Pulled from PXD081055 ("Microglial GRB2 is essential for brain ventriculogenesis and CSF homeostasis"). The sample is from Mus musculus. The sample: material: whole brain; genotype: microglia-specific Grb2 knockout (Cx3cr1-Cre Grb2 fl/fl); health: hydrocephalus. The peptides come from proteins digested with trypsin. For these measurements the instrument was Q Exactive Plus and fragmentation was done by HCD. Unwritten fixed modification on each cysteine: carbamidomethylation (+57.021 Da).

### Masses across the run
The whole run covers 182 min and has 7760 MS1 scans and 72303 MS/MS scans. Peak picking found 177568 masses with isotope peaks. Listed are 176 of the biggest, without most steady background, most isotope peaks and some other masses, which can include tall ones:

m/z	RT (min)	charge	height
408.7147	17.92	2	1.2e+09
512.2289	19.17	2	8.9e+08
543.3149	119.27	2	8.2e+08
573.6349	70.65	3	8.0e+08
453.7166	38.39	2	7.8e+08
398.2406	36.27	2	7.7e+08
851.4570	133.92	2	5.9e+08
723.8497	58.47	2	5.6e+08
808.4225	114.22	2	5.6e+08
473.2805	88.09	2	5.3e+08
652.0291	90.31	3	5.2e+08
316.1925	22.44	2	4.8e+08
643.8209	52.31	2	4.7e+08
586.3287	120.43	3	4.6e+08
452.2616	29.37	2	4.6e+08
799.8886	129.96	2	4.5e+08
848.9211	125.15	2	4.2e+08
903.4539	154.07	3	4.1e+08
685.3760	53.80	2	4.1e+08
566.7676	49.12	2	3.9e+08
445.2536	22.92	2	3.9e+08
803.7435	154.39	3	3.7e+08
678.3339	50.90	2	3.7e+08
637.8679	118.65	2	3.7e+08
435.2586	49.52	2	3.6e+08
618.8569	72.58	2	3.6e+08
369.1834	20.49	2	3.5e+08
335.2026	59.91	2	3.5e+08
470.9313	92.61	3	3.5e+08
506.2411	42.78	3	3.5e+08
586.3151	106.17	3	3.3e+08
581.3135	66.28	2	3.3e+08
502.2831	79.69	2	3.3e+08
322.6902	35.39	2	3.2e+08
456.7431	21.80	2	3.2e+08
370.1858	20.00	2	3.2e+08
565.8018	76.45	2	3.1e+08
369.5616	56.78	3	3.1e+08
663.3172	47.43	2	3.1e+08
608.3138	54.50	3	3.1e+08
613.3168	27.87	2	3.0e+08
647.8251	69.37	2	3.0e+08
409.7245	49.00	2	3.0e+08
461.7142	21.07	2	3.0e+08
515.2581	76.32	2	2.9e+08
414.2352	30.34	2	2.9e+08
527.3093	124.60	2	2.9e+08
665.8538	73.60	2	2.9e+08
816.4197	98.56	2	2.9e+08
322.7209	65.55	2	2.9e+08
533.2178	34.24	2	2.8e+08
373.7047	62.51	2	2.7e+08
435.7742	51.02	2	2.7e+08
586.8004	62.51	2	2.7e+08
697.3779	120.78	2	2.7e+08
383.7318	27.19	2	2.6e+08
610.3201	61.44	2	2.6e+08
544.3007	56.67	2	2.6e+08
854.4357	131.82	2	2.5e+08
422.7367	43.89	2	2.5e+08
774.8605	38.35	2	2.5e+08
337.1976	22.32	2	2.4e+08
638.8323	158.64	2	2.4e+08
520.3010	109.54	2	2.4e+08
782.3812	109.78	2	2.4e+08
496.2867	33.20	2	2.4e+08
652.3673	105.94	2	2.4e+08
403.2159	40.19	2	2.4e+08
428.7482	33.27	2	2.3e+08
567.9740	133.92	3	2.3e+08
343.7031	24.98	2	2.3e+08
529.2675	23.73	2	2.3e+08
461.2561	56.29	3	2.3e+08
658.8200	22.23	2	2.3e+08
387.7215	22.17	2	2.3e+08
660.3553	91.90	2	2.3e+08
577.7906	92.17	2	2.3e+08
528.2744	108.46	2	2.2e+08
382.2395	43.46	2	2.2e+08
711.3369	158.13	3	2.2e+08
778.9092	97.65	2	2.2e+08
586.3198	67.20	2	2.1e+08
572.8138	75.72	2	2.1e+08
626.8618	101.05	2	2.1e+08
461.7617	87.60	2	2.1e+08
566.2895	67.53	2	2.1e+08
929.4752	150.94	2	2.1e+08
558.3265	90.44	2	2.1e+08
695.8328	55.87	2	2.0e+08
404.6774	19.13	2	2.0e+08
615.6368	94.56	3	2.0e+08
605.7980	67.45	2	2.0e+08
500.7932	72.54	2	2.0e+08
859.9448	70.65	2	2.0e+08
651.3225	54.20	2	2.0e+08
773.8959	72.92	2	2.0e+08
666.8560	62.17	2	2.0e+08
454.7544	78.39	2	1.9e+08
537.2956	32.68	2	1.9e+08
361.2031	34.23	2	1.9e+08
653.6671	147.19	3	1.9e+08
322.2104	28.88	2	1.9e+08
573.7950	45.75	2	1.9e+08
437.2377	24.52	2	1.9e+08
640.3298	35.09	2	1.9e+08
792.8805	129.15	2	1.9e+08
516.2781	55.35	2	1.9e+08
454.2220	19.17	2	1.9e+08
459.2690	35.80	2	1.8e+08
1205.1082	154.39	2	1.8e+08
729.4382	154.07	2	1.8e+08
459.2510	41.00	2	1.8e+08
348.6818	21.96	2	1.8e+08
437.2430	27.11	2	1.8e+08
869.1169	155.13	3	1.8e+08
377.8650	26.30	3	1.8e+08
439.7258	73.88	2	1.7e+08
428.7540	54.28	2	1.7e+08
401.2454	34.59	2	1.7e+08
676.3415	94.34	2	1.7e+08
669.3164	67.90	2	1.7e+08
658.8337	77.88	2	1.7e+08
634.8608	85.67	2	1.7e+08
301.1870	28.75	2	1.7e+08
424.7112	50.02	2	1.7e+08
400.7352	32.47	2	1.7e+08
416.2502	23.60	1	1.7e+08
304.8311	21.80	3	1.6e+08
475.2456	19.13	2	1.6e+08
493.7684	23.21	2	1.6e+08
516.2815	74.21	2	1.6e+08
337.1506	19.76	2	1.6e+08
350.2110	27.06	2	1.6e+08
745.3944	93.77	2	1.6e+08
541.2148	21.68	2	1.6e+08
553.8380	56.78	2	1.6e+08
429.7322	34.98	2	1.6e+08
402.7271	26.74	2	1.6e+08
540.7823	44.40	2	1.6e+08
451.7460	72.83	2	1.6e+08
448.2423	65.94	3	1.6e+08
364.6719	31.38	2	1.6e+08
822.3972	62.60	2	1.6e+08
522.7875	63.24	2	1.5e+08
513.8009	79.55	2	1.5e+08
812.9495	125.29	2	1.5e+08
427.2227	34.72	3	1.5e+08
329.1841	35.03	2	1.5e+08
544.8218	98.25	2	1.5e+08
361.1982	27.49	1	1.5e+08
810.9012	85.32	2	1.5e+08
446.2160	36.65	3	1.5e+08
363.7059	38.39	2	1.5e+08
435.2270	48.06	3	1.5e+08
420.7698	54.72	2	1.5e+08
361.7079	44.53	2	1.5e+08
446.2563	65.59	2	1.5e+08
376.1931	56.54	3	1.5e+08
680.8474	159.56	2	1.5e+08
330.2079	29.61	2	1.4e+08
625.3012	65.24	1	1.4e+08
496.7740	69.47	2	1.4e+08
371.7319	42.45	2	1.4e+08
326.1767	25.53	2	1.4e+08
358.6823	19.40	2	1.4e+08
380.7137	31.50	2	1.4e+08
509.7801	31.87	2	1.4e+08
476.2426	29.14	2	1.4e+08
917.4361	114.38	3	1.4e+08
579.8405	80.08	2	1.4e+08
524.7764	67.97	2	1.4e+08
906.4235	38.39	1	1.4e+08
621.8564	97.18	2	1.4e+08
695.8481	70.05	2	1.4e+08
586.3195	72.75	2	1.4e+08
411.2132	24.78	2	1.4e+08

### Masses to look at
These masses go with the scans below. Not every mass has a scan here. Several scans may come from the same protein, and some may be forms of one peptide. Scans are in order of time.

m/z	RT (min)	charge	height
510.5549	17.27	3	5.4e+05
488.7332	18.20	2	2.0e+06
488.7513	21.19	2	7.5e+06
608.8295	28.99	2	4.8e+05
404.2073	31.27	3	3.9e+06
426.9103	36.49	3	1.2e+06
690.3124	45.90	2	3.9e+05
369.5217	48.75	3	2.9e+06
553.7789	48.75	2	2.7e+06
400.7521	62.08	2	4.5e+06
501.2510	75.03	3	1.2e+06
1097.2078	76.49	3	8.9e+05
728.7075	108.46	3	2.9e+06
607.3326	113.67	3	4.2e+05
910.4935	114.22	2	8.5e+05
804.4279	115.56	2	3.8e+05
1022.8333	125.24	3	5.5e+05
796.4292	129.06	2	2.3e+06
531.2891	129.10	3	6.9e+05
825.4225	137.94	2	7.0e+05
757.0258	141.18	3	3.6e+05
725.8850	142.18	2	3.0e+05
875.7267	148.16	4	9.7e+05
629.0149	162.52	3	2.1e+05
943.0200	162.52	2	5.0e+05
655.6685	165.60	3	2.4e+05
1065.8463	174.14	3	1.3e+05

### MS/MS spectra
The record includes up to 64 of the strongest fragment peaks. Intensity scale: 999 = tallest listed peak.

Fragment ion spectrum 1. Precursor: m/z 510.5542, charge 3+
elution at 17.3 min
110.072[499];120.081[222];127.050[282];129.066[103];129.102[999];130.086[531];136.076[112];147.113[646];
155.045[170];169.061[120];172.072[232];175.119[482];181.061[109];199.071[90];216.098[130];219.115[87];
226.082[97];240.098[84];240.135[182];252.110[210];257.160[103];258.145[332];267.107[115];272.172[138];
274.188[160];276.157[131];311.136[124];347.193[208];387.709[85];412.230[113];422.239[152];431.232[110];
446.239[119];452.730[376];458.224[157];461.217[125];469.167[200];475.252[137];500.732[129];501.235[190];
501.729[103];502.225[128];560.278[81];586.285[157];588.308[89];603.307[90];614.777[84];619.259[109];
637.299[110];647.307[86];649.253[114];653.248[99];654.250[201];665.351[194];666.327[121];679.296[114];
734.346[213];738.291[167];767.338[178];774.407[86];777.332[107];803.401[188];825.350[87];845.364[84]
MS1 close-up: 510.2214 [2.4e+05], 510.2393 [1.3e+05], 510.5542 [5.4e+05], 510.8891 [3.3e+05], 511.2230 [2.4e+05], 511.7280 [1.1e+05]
Peak identities: 110.072 is imm(H); 175.119 is y1; 226.082 is b4-H2O^2; 267.107 is b2; 431.232 is y4; 469.167 is b4; 560.278 is y5; 647.307 is y6; 649.253 is b6-H2O; 734.346 is y7; 845.364 is y8-H2O
Possible peptides:
1) HEDSPTESSEQGAR: 0.99
From: Apoptosis-stimulating of p53 protein 1 (Ppp1r13b, Q62415)

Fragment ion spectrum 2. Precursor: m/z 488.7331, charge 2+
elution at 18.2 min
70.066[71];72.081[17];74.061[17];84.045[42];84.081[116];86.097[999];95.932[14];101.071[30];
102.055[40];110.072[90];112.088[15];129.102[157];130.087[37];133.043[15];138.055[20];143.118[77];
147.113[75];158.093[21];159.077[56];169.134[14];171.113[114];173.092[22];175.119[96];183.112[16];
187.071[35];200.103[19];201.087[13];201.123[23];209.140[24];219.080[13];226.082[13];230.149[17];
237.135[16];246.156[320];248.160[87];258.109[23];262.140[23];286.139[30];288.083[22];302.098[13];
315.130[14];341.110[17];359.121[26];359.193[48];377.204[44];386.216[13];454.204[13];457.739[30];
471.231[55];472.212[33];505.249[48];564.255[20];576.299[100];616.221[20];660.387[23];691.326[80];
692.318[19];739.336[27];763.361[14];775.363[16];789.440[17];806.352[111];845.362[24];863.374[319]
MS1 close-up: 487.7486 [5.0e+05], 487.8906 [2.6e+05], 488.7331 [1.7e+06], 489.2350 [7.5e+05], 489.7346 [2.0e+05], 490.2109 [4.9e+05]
Peak identities: 74.061 is imm(T); 84.045 is imm(E-H2O); 84.081 is imm(K-NH3); 86.097 is imm(L/I); 101.071 is imm(Q); 102.055 is imm(E); 129.102 is y1-H2O; 130.087 is y1-NH3; 143.118 is a2; 147.113 is y1; 159.077 is internal-DA-CO; 171.113 is b2; 187.071 is internal-DA; 200.103 is internal-AQ; 230.149 is y2-H2O; 248.160 is y2; 258.109 is internal-QE; 286.139 is b3; 288.083 is internal-GDD; 302.098 is internal-DDA; 315.130 is internal-DAQ; 359.121 is internal-GDDA; 359.193 is y3-H2O; 377.204 is y3; 576.299 is y5; 691.326 is y6; 806.352 is y7; 845.362 is y8-H2O; 863.374 is y8
Possible peptides:
1) LGDDAQETK: 0.99
From: SEC14 domain and spectrin repeat-containing protein 1 (Sestd1, Q80UK0)

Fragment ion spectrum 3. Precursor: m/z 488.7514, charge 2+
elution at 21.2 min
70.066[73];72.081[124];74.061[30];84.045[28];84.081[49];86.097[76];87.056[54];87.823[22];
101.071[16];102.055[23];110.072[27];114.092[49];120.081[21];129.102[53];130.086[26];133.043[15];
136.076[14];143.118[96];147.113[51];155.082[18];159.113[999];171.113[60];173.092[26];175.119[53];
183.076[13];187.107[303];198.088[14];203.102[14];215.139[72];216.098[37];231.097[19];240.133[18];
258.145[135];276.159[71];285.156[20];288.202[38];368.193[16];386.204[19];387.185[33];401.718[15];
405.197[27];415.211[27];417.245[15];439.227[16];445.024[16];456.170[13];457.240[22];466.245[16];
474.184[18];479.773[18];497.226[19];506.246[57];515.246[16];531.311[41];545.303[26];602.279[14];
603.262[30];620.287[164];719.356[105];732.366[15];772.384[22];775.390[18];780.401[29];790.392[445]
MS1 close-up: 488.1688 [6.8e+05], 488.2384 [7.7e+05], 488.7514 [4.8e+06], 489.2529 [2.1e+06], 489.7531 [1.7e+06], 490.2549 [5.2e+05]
Peak identities: 72.081 is imm(V); 74.061 is imm(T); 84.045 is imm(E-H2O); 84.081 is imm(K-NH3); 87.056 is imm(N); 102.055 is imm(E); 129.102 is y1-H2O; 130.086 is y1-NH3; 143.118 is internal-VA-CO; 147.113 is y1; 159.113 is a2; 171.113 is internal-VA; 187.107 is b2; 198.088 is internal-NT-H2O; 203.102 is internal-TE-CO; 216.098 is internal-NT; 231.097 is internal-TE; 240.133 is b3-H2O; 258.145 is b3; 285.156 is internal-AVN; 386.204 is internal-AVNT; 387.185 is y3-H2O; 405.197 is y3; 474.184 is internal-NTEE; 506.246 is y4; 602.279 is y5-H2O; 603.262 is y5-NH3; 620.287 is y5; 719.356 is y6; 772.384 is y7-H2O; 790.392 is y7
Possible peptides:
1) SVAVNTEEK: 0.99
From: SH3-containing GRB2-like protein 3-interacting protein 1 (Sgip1, Q8VD37)

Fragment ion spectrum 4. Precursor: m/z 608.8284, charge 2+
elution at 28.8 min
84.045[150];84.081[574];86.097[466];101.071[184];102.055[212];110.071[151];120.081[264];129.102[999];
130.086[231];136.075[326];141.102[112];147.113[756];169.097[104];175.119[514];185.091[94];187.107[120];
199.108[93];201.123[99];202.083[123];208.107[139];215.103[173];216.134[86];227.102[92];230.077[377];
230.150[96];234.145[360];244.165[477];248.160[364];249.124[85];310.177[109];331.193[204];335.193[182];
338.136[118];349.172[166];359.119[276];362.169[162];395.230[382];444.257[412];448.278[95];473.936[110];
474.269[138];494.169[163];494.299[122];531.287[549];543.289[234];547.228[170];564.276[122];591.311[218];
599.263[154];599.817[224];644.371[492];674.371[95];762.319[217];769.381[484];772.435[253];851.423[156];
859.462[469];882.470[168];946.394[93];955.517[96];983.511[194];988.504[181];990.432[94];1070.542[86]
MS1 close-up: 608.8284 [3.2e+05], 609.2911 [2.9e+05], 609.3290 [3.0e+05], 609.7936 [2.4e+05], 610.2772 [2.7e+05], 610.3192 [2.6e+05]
Peak identities: 84.045 is imm(E-H2O); 84.081 is imm(K-NH3); 86.097 is imm(L/I); 102.055 is imm(E); 129.102 is y1-H2O; 130.086 is y1-NH3; 147.113 is y1; 216.134 is y2-H2O; 234.145 is y2; 335.193 is y3; 448.278 is y4; 543.289 is b5; 599.817 is p-H2O^2; 674.371 is y6; 769.381 is b7; 882.470 is b8; 955.517 is y9-H2O; 983.511 is b9; 1070.542 is b10
Possible peptides:
1) RSTPTPELTSK: 0.99
From: SH3-containing GRB2-like protein 3-interacting protein 1 (Sgip1, Q8VD37)
Probable co-eluting peptide: NDESQLSPATR [z=2] - 175.119 is y1; 230.077 is b2; 359.119 is b3; 444.257 is y4; 531.287 is y5; 644.371 is y6; 772.435 is y7; 859.462 is y8; 988.504 is y9

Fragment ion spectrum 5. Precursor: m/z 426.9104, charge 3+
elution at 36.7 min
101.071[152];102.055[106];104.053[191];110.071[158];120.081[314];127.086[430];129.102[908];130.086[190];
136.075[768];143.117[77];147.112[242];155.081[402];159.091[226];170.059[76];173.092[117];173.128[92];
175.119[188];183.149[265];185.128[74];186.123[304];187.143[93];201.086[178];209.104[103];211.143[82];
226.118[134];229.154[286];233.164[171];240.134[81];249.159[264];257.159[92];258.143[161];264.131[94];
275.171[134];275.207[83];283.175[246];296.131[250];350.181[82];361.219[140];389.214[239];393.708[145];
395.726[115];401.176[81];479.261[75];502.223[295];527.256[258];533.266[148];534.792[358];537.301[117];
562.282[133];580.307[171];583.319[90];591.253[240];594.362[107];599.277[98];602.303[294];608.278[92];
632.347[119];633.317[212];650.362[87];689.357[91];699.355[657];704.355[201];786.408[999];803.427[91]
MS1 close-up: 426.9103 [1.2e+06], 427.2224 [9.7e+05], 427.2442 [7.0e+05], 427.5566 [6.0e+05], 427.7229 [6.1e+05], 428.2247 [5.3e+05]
Peak identities: 175.119 is y1; 183.149 is a2; 211.143 is b2; 361.219 is y3; 389.214 is y12^3; 393.708 is y8^2; 533.266 is y5; 534.792 is y11^2; 583.319 is y12^2; 689.357 is y7; 786.408 is y8
Possible peptides:
1) LPPGKPGVGDVSR: 0.99
From: SH3-containing GRB2-like protein 3-interacting protein 1 (Sgip1, Q8VD37)

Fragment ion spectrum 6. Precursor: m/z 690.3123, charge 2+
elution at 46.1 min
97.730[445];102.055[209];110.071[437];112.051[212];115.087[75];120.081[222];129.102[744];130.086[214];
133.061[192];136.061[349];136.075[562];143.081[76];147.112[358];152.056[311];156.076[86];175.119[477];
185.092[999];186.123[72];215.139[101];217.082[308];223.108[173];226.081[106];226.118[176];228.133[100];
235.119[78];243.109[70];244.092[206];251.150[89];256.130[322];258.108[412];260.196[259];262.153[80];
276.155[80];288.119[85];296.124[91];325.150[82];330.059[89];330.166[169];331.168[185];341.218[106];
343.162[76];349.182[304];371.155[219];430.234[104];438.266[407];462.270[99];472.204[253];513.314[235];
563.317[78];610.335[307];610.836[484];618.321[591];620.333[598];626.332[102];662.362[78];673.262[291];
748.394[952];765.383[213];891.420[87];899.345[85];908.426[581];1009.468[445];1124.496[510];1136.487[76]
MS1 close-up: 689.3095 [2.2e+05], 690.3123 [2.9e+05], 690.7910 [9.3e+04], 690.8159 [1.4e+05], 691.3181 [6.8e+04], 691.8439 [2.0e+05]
Peak identities: 175.119 is y1; 185.092 is b2; 228.133 is a3; 256.130 is b3; 258.108 is internal-AAD; 262.153 is y2; 288.119 is internal-ADT; 331.168 is y3-H2O; 343.162 is a4; 349.182 is y3; 371.155 is b4; 462.270 is y4; 472.204 is b5; 563.317 is y5; 620.333 is y6; 748.394 is y8; 908.426 is y9; 1009.468 is y10; 1124.496 is y11
Possible peptides:
1) (ac)-AAADTCGAGTLSSR: 0.99
From: Elongator complex protein 4 (Elp4, Q9ER73)

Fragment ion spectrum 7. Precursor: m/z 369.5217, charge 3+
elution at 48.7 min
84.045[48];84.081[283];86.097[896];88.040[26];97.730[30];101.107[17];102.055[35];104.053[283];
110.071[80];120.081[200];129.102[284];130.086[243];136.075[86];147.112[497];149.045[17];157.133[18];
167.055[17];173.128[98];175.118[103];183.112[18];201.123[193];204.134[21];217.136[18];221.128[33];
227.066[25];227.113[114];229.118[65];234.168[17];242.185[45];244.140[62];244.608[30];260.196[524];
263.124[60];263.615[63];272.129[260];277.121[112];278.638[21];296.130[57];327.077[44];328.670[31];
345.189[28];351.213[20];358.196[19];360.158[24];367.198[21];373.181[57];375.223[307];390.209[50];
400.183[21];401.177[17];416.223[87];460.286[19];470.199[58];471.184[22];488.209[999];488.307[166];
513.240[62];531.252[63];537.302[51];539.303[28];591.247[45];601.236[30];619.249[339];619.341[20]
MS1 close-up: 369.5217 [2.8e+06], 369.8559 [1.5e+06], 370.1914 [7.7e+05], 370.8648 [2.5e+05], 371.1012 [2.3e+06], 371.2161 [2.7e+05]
Peak identities: 84.045 is imm(E-H2O); 84.081 is imm(K-NH3); 86.097 is imm(L/I); 88.040 is imm(D); 101.107 is imm(K); 102.055 is imm(E); 104.053 is imm(M); 129.102 is y1-H2O; 130.086 is y1-NH3; 147.112 is y1; 201.123 is internal-ID-CO; 227.113 is b2-NH3; 229.118 is internal-ID; 242.185 is y2-H2O; 244.140 is b2; 244.608 is b4^2; 260.196 is y2; 345.189 is a3; 358.196 is y3-NH3; 360.158 is internal-DMI; 373.181 is b3; 375.223 is y3; 401.177 is internal-RED; 470.199 is b4-H2O; 471.184 is b4-NH3; 488.209 is b4; 488.307 is y4; 601.236 is b5-H2O; 619.249 is b5; 619.341 is y5
Possible peptides:
1) SREDMIDIK: 0.99
From: Ras-related protein Rab-6A (Rab6a, P35279)

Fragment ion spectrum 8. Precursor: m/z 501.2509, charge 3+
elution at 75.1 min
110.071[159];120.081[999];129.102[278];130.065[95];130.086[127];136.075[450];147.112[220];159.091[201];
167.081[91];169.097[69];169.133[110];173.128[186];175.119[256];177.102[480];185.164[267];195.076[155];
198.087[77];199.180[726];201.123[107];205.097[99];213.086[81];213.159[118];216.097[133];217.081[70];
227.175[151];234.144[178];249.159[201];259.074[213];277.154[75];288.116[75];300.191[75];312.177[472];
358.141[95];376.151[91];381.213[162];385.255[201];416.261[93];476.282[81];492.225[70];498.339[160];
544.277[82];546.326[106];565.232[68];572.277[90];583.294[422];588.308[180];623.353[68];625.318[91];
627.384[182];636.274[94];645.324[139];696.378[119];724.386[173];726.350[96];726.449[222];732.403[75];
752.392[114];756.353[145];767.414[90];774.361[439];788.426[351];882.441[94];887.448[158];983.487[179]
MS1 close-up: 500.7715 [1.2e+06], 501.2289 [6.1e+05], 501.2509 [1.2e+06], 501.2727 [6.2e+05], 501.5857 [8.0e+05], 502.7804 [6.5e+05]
Peak identities: 110.071 is imm(H); 120.081 is imm(F); 175.119 is y1; 177.102 is a2; 205.097 is b2; 288.116 is internal-TDA; 312.177 is y2; 583.294 is y5; 696.378 is y6; 767.414 is y7; 882.441 is y8; 983.487 is y9
Possible peptides:
1) GFNTVTDAIGVDHR: 0.99
From: Dihydroorotate dehydrogenase (quinone), mitochondrial (Dhodh, O35435)

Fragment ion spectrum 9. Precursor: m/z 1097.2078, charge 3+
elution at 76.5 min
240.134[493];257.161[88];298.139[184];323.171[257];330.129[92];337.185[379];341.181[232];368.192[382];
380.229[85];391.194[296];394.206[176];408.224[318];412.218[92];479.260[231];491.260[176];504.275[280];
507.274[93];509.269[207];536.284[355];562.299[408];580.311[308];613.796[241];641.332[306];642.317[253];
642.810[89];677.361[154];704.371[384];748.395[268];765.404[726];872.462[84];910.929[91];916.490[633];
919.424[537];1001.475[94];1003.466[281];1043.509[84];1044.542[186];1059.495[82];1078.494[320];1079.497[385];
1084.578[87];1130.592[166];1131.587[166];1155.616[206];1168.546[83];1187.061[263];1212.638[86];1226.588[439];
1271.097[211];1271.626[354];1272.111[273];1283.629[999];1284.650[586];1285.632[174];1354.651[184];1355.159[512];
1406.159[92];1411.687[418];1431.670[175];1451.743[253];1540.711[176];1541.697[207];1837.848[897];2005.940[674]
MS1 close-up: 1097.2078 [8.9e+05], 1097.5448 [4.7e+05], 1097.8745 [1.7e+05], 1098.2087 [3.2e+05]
Peak identities: 240.134 is b3; 298.139 is internal-PAE; 330.129 is internal-AEE; 337.185 is b4; 341.181 is internal-PAAT; 368.192 is internal-PAAQ; 380.229 is a5; 391.194 is y3; 394.206 is internal-QPAP; 408.224 is b5; 412.218 is y7-H2O^2; 479.260 is b6; 504.275 is y4; 509.269 is internal-PAPAAT; 536.284 is internal-PAPAAQ; 562.299 is b7-H2O; 580.311 is b7; 613.796 is y11^2; 641.332 is y5; 642.317 is y12^2; 677.361 is b8; 748.395 is b9; 910.929 is y18-NH3^2; 916.490 is b11; 919.424 is y18^2; 1001.475 is y8; 1003.466 is y20^2; 1084.578 is b13; 1155.616 is b14; 1187.061 is y24^2; 1226.588 is y11; 1271.097 is y26^2; 1283.629 is y12; 1354.651 is y13; 1355.159 is y28^2; 1411.687 is y14; 1451.743 is b17; 1540.711 is y15; 1837.848 is y18; 2005.940 is y20
Possible peptides:
1) APAPAATPAPAPAAQPAPAEEGAGPGACSLHLSER with an M+1 precursor: 0.99
From: Alpha/beta hydrolase domain-containing protein 17C (Abhd17c, Q8VCV1)

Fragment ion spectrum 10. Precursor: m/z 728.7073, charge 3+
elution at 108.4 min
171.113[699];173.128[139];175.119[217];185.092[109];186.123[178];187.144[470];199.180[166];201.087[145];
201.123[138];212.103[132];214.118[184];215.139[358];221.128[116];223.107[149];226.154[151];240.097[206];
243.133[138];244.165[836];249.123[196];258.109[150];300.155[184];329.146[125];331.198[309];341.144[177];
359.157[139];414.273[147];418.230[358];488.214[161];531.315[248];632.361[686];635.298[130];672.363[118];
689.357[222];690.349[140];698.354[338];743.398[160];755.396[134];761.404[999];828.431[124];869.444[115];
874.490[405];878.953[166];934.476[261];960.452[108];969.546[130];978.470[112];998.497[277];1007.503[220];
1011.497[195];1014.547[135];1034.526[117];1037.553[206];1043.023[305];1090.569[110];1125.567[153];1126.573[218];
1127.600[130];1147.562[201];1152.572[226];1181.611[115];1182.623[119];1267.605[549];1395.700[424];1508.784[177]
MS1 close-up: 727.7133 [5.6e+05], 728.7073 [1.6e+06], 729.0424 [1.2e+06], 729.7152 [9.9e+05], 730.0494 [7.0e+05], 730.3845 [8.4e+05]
Peak identities: 171.113 is b2; 173.128 is internal-LS-CO; 185.092 is internal-SP; 187.144 is internal-TL-CO; 201.087 is internal-AE; 201.123 is internal-LS; 215.139 is internal-TL; 221.128 is internal-TF-CO; 226.154 is y2-H2O; 240.097 is internal-EQ-H2O; 243.133 is internal-LE; 244.165 is y2; 249.123 is internal-TF; 258.109 is internal-EQ; 300.155 is b3; 329.146 is internal-AEQ; 331.198 is y3; 341.144 is internal-EQT-H2O; 359.157 is internal-EQT; 418.230 is y4; 531.315 is y5; 632.361 is y6; 698.354 is y12^2; 743.398 is y7-H2O; 761.404 is y7; 828.431 is y14^2; 874.490 is y8; 878.953 is y15^2; 934.476 is y16-NH3^2; 998.497 is y17-H2O^2; 1007.503 is y17^2; 1037.553 is y9; 1043.023 is y18^2; 1147.562 is b10; 1152.572 is y10; 1267.605 is y11; 1395.700 is y12; 1508.784 is y13
Possible peptides:
1) VAEQTFIKDDYLETLSSPK: 0.99
From: SH3-containing GRB2-like protein 3-interacting protein 1 (Sgip1, Q8VD37)

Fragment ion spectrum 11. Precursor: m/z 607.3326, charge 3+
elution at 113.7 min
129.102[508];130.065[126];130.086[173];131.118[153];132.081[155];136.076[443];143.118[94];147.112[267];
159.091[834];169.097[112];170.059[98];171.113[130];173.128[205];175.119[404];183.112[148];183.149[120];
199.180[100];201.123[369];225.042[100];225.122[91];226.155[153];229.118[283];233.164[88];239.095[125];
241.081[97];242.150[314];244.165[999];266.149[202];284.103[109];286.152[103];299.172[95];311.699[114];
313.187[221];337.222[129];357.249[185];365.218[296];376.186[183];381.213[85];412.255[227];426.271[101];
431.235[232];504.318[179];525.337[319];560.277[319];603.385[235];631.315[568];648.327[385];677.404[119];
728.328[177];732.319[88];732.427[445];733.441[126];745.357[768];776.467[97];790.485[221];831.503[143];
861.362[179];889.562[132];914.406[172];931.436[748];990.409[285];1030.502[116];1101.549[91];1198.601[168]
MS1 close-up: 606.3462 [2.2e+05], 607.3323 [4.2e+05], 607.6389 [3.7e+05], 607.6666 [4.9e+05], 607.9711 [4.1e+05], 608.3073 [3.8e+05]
Peak identities: 143.118 is internal-AV-CO; 159.091 is imm(W); 169.097 is internal-PA; 171.113 is internal-AV; 175.119 is y1; 225.122 is b2-NH3; 242.150 is b2; 266.149 is internal-PPA; 286.152 is y2-NH3; 299.172 is internal-QAV; 313.187 is b3; 365.218 is internal-PPAV; 412.255 is b4; 431.235 is y3; 525.337 is b5; 560.277 is y4; 631.315 is y5; 648.327 is y11^2; 728.328 is y6-NH3; 745.357 is y6; 790.485 is b8; 914.406 is y7-NH3; 931.436 is y7; 1030.502 is y8; 1101.549 is y9; 1198.601 is y10
Possible peptides:
1) LQAVLPPAVWNAEQQR: 0.99
From: SH3-containing GRB2-like protein 3-interacting protein 1 (Sgip1, Q8VD37)

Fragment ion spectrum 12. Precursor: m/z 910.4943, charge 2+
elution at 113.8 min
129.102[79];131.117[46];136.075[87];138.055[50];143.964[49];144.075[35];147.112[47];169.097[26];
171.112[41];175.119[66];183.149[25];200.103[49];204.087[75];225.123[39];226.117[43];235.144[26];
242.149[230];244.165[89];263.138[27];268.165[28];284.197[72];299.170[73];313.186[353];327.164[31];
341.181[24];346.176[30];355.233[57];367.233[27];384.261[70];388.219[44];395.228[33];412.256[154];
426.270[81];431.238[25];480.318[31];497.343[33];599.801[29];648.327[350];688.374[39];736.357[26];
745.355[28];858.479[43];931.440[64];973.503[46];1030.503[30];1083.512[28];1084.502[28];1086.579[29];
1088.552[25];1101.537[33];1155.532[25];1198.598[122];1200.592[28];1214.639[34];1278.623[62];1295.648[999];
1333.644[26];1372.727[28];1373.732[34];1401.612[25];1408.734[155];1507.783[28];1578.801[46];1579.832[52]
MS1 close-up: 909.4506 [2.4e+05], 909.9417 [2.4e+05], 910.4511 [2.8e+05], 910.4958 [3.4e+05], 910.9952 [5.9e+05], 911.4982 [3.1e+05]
Same neutral mass as scan 11, at another charge and at about the same time. The peaks in common include that scan's y1, y3, y6, y7, y8, y9, y10 and y11^2.
Peak identities: 169.097 is internal-PA; 171.112 is internal-AV; 175.119 is y1; 200.103 is internal-QA; 225.123 is b2-NH3; 242.149 is b2; 268.165 is internal-PAV; 284.197 is internal-AVL; 299.170 is internal-QAV; 313.186 is b3; 384.261 is a4; 395.228 is b4-NH3; 412.256 is b4; 431.238 is y3; 599.801 is y10^2; 648.327 is y11^2; 745.355 is y6; 931.440 is y7; 1030.503 is y8; 1084.502 is y9-NH3; 1101.537 is y9; 1198.598 is y10; 1278.623 is y11-NH3; 1295.648 is y11; 1372.727 is b13-NH3; 1373.732 is b13-NH3 M+1; 1408.734 is y12; 1507.783 is y13
Possible peptides:
1) LQAVLPPAVWNAEQQR: 0.99
From: SH3-containing GRB2-like protein 3-interacting protein 1 (Sgip1, Q8VD37)

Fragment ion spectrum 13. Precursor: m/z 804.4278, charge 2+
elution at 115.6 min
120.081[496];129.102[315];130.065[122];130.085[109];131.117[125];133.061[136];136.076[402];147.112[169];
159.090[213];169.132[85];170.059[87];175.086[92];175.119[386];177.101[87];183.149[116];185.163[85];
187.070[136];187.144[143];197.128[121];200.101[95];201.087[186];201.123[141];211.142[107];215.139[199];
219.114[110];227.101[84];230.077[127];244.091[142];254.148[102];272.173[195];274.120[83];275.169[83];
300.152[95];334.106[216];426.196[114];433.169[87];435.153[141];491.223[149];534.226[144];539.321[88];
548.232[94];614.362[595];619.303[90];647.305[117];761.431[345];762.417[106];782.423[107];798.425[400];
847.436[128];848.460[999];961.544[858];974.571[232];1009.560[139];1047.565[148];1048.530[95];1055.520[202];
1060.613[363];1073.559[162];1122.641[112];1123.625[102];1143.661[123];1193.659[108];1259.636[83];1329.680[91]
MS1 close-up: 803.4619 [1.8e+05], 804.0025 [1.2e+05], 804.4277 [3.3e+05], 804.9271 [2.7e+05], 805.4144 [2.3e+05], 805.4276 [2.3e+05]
Peak identities: 120.081 is imm(F); 175.119 is y1; 187.070 is internal-GE; 187.144 is a2; 197.128 is b2-H2O; 201.123 is internal-LS; 215.139 is b2; 254.148 is b3-H2O; 334.106 is internal-GEM(ox); 435.153 is internal-TGEM(ox); 548.232 is b5; 614.362 is y6; 647.305 is b6; 761.431 is y7; 848.460 is y8; 961.544 is y9; 1060.613 is y10
Possible peptides:
1) ITGEM(ox)VLSFPAGITR: 0.99
From: SH3-containing GRB2-like protein 3-interacting protein 1 (Sgip1, Q8VD37)

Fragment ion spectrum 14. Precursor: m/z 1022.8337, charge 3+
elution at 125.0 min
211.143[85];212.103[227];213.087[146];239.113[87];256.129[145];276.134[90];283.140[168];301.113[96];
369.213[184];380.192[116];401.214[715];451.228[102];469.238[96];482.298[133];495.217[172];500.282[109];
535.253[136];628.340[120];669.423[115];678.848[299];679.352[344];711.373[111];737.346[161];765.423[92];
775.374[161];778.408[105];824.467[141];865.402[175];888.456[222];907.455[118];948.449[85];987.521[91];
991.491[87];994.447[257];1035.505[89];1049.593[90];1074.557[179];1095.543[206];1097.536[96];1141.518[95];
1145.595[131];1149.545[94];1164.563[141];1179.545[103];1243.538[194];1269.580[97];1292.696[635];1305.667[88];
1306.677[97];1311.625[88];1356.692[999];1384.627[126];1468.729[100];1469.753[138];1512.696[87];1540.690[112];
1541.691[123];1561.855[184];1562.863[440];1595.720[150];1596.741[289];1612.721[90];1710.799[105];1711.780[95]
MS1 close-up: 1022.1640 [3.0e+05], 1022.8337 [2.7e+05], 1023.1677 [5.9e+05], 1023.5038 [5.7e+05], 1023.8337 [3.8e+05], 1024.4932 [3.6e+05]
Peak identities: 283.140 is internal-PNA; 301.113 is internal-NAD; 380.192 is internal-APPN; 401.214 is y3; 469.238 is internal-PNASV; 495.217 is internal-PPNAD; 500.282 is y4; 628.340 is y5; 678.848 is y12^2; 679.352 is y12^2 M+1; 711.373 is y6-CH4SO; 775.374 is y6; 778.408 is b8; 888.456 is y7; 907.455 is b9; 987.521 is y8; 1035.505 is b10; 1074.557 is y9; 1145.595 is y10; 1164.563 is b11; 1292.696 is y12-CH4SO; 1311.625 is b12; 1356.692 is y12; 1710.799 is b16
Possible peptides:
1) VAPPNADLEQEFQDGVPNASVIM(ox)QVPER: 0.99
From: Mitochondrial fission factor (Mff, Q6PCP5)

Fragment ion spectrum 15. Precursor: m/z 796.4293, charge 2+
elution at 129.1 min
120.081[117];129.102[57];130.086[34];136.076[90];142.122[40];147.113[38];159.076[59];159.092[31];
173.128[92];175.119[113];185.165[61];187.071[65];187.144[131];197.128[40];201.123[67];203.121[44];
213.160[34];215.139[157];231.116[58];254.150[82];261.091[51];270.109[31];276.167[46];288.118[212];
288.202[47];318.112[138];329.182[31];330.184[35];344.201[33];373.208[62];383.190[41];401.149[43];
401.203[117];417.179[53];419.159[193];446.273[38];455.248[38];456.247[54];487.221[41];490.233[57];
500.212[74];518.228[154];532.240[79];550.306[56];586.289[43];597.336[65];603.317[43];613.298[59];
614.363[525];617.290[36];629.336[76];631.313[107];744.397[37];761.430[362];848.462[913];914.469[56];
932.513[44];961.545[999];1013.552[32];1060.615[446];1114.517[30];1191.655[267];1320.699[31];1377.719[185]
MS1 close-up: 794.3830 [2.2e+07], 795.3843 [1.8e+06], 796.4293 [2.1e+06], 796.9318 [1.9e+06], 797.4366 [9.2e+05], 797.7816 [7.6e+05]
Against scan 13, the neutral mass is about 16.00 Da lighter. Recurring here: that scan's b2, y1, y6, y7, y8, y9 and y10. Shifted by that mass: that scan's b5 to 532.240, b6 to 631.313.
Peak identities: 120.081 is imm(F); 159.076 is internal-TG; 173.128 is internal-LS-CO; 175.119 is y1; 185.165 is internal-VL-CO; 187.071 is internal-GE; 187.144 is a2; 197.128 is b2-H2O; 201.123 is internal-LS; 203.121 is internal-MV-CO; 213.160 is internal-VL; 215.139 is b2; 231.116 is internal-MV; 254.150 is b3-H2O; 261.091 is internal-EM; 270.109 is internal-TGE-H2O; 276.167 is y2; 288.118 is internal-TGE; 318.112 is internal-GEM; 344.201 is internal-MVL; 373.208 is a4; 383.190 is b4-H2O; 401.203 is b4; 417.179 is internal-GEMV; 419.159 is internal-TGEM; 446.273 is y4; 532.240 is b5; 597.336 is y6-NH3; 603.317 is a6; 613.298 is b6-H2O; 614.363 is y6; 631.313 is b6; 744.397 is b7; 761.430 is y7; 848.462 is y8; 961.545 is y9; 1060.615 is y10; 1191.655 is y11; 1320.699 is y12; 1377.719 is y13
Possible peptides:
1) ITGEMVLSFPAGITR: 0.99
From: SH3-containing GRB2-like protein 3-interacting protein 1 (Sgip1, Q8VD37)

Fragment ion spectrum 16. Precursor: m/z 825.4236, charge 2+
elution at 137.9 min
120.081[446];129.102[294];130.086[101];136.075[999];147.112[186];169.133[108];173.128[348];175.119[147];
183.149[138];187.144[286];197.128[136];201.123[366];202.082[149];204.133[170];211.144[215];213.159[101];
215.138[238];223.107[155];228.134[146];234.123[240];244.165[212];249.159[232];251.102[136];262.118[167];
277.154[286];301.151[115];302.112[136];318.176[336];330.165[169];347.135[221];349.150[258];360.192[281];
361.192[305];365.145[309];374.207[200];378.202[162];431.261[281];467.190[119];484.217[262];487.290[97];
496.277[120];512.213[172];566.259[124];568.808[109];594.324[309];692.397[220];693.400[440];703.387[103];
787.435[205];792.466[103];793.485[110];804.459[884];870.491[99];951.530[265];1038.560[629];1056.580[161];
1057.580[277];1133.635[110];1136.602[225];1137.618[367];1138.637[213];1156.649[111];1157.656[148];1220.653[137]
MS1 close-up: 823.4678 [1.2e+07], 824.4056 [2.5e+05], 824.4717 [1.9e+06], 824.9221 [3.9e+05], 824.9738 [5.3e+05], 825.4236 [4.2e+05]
Peak identities: none
Possible peptides: no confident match

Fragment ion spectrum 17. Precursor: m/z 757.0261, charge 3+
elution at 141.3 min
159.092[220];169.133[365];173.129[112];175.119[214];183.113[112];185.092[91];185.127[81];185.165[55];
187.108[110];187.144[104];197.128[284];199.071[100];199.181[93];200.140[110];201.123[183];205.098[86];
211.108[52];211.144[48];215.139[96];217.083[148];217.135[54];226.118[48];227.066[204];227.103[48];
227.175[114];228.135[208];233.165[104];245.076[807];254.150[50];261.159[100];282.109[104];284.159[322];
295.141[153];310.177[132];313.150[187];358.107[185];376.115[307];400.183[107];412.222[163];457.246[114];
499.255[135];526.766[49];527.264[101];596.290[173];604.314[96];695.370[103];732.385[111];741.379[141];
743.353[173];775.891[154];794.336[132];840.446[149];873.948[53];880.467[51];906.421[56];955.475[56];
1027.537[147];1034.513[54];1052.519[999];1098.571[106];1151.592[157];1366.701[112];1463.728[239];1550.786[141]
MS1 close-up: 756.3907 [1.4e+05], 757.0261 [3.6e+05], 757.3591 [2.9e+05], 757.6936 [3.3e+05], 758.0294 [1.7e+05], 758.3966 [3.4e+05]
Peak identities: 169.133 is internal-PV-CO; 185.092 is internal-SP; 187.108 is internal-VS; 197.128 is internal-PV; 200.140 is internal-QV-CO; 217.083 is a2; 227.066 is b2-H2O; 228.135 is internal-QV; 245.076 is b2; 284.159 is internal-PVS; 295.141 is internal-PSQ-H2O; 310.177 is y2; 313.150 is internal-PSQ; 358.107 is b3-H2O; 376.115 is b3; 400.183 is internal-SPSQ; 412.222 is internal-PSQV; 457.246 is y3; 526.766 is y8^2; 604.314 is y4; 741.379 is y5; 743.353 is internal-PDVHFF; 775.891 is y13^2; 840.446 is y6; 873.948 is y15^2; 955.475 is y7; 1034.513 is y8-H2O; 1052.519 is y8; 1151.592 is y9; 1366.701 is y11; 1463.728 is y12; 1550.786 is y13
Possible peptides:
1) EDMFPVSPSQVPDVHFFYK: 0.99
From: Endosome/lysosome-associated apoptosis and autophagy regulator family member 2 (Elapor2, Q3UZV7)

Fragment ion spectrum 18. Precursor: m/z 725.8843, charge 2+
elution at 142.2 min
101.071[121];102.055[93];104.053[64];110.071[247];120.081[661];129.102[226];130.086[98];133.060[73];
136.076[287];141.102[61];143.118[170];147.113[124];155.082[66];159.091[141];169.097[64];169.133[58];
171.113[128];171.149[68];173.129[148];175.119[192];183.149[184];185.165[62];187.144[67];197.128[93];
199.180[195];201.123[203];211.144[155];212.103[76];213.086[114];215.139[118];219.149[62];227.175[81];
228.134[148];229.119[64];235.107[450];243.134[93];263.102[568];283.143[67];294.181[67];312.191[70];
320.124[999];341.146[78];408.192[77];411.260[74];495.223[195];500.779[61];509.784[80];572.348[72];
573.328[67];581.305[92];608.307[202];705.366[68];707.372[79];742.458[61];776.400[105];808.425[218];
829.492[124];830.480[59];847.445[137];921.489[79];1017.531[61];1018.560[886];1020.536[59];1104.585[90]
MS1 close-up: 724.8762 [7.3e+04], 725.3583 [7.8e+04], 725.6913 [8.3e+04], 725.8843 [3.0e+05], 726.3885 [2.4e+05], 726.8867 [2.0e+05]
Peak identities: 120.081 is imm(F); 129.102 is y1-H2O; 130.086 is y1-NH3; 143.118 is internal-GL-CO; 147.113 is y1; 171.113 is internal-GL; 173.129 is internal-TV-CO; 183.149 is internal-LP-CO; 187.144 is internal-LT-CO; 197.128 is internal-LT-H2O; 201.123 is internal-TV; 211.144 is internal-LP; 215.139 is internal-LT; 235.107 is a2; 263.102 is b2; 294.181 is internal-PLT-H2O; 312.191 is internal-PLT; 320.124 is b3; 408.192 is y3; 411.260 is internal-PLTV; 495.223 is y4; 500.779 is y9-H2O^2; 509.784 is y9^2; 608.307 is y5; 707.372 is y6; 808.425 is y7; 1018.560 is y9
Possible peptides:
1) DFGLPLTVLSCTK: 0.99
From: Cytosolic carboxypeptidase 1 (Agtpbp1, Q641K1)

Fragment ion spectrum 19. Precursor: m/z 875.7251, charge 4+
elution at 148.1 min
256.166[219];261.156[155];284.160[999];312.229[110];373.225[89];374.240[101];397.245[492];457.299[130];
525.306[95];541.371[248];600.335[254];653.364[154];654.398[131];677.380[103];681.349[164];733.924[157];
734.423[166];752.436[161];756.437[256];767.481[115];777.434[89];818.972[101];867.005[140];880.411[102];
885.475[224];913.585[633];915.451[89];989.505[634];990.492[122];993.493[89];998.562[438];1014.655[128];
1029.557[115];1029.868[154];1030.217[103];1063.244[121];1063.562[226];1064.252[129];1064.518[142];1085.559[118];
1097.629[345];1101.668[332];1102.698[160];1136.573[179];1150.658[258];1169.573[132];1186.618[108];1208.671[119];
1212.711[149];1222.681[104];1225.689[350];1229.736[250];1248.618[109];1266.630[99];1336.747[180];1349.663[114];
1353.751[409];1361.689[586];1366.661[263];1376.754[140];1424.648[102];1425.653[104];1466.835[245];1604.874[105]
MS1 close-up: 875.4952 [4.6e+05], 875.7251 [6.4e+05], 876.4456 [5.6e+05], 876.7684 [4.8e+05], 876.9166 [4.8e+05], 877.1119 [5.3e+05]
Peak identities: 312.229 is b3; 457.299 is y8^2; 541.371 is y5; 681.349 is b7-NH3; 913.585 is y8; 1029.557 is y28^3; 1063.244 is y29^3; 1101.668 is y10; 1212.711 is y11-NH3; 1222.681 is y22^2; 1229.736 is y11; 1336.747 is y24^2
Possible peptides:
1) IVVTGNNEDISFSRPADLDLIQSTPFKPLALK with an M+1 precursor: 0.60
2) IVVTGN(deam)NEDISFSRPADLDLIQSTPFKPLALK: 0.15
3) IVVTGNN(deam)EDISFSRPADLDLIQSTPFKPLALK: 0.15
From: Mitochondrial fission factor (Mff, Q6PCP5)

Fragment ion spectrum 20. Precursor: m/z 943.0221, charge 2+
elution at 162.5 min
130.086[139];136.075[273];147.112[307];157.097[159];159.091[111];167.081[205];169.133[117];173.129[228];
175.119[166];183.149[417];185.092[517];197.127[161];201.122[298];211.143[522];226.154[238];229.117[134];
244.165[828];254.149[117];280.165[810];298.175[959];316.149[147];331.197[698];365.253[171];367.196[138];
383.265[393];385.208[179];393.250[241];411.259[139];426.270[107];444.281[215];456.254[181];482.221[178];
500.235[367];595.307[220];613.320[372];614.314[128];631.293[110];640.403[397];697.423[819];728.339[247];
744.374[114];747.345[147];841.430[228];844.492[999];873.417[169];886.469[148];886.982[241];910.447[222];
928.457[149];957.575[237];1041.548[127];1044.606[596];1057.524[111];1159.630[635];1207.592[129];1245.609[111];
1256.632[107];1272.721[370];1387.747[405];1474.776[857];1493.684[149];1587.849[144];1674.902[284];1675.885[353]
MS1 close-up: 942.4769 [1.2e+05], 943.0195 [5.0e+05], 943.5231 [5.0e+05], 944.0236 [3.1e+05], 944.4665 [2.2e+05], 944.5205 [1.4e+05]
Peak identities: 130.086 is y1-NH3; 147.112 is y1; 157.097 is internal-PS-CO; 167.081 is internal-PS-H2O; 169.133 is internal-PV-CO; 173.129 is internal-SI-CO; 183.149 is a2; 185.092 is internal-PS; 197.127 is internal-PV; 201.122 is internal-SI; 211.143 is b2; 226.154 is y2-H2O; 229.117 is internal-DL; 244.165 is y2; 254.149 is internal-GPV; 280.165 is b3-H2O; 298.175 is b3; 316.149 is internal-ISD; 331.197 is y3; 383.265 is a4; 385.208 is internal-PSIS; 393.250 is b4-H2O; 411.259 is b4; 426.270 is y4-H2O; 444.281 is y4; 500.235 is internal-PSISD; 595.307 is b6-H2O; 613.320 is b6; 640.403 is y6; 697.423 is y7; 841.430 is b8; 844.492 is y8; 886.469 is y17^2; 910.447 is b9-H2O; 928.457 is b9; 957.575 is y9; 1041.548 is b10; 1044.606 is y10; 1159.630 is y11; 1272.721 is y12; 1387.747 is y13; 1474.776 is y14; 1587.849 is y15; 1674.902 is y16
Possible peptides:
1) LPSISDLDSIFGPVLSPK: 0.99
From: SH3-containing GRB2-like protein 3-interacting protein 1 (Sgip1, Q8VD37)

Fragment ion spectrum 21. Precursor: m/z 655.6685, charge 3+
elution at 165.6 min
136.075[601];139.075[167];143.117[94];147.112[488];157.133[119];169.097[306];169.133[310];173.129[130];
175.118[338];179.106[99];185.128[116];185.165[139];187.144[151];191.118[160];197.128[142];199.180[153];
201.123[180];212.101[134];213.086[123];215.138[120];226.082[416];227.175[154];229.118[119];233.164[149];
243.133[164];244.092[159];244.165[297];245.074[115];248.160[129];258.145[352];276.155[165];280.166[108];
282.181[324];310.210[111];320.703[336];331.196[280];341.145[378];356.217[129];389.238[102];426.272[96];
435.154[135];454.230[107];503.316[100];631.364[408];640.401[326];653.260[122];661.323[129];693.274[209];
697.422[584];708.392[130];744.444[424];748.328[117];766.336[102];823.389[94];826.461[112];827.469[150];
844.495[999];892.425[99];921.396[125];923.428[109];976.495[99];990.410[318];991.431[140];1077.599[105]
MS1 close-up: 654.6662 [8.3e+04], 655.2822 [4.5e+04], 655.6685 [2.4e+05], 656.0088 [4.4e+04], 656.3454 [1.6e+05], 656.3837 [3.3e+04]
Relative to scan 20, this peptide measures about 79.95 Da heavier. Recurring here: scan 20's y1, y2, y3, y6, y7 and y8. Shifted by that mass: scan 20's b8 to 921.396.
Peak identities: 147.112 is y1; 244.165 is y2; 280.166 is b3-H3PO4; 310.210 is internal-PVL; 320.703 is y6^2; 331.196 is y3; 426.272 is y4-H2O; 640.401 is y6; 697.422 is y7; 708.392 is b7-H3PO4; 827.469 is y8-NH3; 844.495 is y8; 921.396 is b8; 990.410 is b9-H2O
Possible peptides:
1) LPS(ph)ISDLDSIFGPVLSPK: 0.55
2) LPSIS(ph)DLDSIFGPVLSPK: 0.30
From: SH3-containing GRB2-like protein 3-interacting protein 1 (Sgip1, Q8VD37)

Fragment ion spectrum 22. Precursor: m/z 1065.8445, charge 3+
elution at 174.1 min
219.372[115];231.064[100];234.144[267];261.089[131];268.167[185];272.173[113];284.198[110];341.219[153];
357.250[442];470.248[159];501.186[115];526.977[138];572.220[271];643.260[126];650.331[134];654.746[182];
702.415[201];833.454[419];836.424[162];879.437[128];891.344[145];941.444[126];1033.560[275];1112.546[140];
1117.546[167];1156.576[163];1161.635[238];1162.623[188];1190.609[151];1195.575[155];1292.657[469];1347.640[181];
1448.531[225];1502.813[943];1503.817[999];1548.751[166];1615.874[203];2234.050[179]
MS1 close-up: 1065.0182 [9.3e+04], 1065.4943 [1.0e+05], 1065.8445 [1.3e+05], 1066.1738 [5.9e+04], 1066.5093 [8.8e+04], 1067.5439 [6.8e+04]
Peak identities: 234.144 is y2; 341.219 is internal-NLL; 702.415 is y6; 833.454 is y7; 1033.560 is y9; 1161.635 is y10; 1292.657 is y11; 1448.531 is b15-H2O; 1502.813 is y13; 1503.817 is y13 M+1; 1615.874 is y14
Possible peptides:
1) AMEGLGM(ox)DEGDGEASILPIMQSIMQNLLSK with an M+1 precursor: 0.45
2) AM(ox)EGLGMDEGDGEASILPIMQSIMQNLLSK with an M+1 precursor: 0.45
From: Peroxisomal biogenesis factor 19 (Pex19, Q8VCI5)

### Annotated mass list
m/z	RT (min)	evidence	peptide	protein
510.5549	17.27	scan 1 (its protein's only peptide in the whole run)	HEDSPTESSEQGAR	Ppp1r13b (rests on one peptide)
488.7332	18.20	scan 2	LGDDAQETK	Sestd1
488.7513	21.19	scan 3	SVAVNTEEK	Sgip1
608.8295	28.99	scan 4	RSTPTPELTSK	Sgip1
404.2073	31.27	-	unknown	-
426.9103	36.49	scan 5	LPPGKPGVGDVSR	Sgip1
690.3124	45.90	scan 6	(ac)-AAADTCGAGTLSSR	Elp4
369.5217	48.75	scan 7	SREDMIDIK	Rab6a
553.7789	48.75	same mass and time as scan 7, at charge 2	SREDMIDIK	Rab6a
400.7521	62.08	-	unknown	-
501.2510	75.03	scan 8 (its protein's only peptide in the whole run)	GFNTVTDAIGVDHR	Dhodh (rests on one peptide)
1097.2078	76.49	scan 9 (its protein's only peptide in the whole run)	APAPAATPAPAPAAQPAPAEEGAGPGACSLHLSER with an M+1 precursor	Abhd17c (rests on one peptide)
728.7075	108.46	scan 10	VAEQTFIKDDYLETLSSPK	Sgip1
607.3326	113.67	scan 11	LQAVLPPAVWNAEQQR	Sgip1
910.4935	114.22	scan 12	LQAVLPPAVWNAEQQR	Sgip1
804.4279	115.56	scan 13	ITGEM(ox)VLSFPAGITR	Sgip1
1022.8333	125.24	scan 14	VAPPNADLEQEFQDGVPNASVIM(ox)QVPER	Mff
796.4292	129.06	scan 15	ITGEMVLSFPAGITR	Sgip1
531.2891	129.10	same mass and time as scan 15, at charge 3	ITGEMVLSFPAGITR	Sgip1
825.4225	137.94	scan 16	unknown	-
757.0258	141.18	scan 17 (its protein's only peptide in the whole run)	EDMFPVSPSQVPDVHFFYK	Elapor2 (rests on one peptide)
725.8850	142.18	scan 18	DFGLPLTVLSCTK	Agtpbp1
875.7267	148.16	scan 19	IVVTGNNEDISFSRPADLDLIQSTPFKPLALK with an M+1 precursor (modification uncertain)	Mff
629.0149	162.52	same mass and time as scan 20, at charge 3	LPSISDLDSIFGPVLSPK	Sgip1
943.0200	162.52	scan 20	LPSISDLDSIFGPVLSPK	Sgip1
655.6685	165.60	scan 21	LPS(ph)ISDLDSIFGPVLSPK (site uncertain)	Sgip1
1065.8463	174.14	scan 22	AMEGLGM(ox)DEGDGEASILPIMQSIMQNLLSK with an M+1 precursor (site uncertain)	Pex19

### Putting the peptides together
- Scans 3, 4, 5, 10, 11, 12, 13, 15, 20 and 21: 7 peptides of SH3-containing GRB2-like protein 3-interacting protein 1 (Sgip1, Q8VD37). These scans cover residues 178-188, 285-311, 382-400, 469-481, 564-578 and 714-729 of its 806 residues.
- Scans 14 and 19: 2 peptides of Mitochondrial fission factor (Mff, Q6PCP5). These scans cover residues 29-88 of its 291 residues.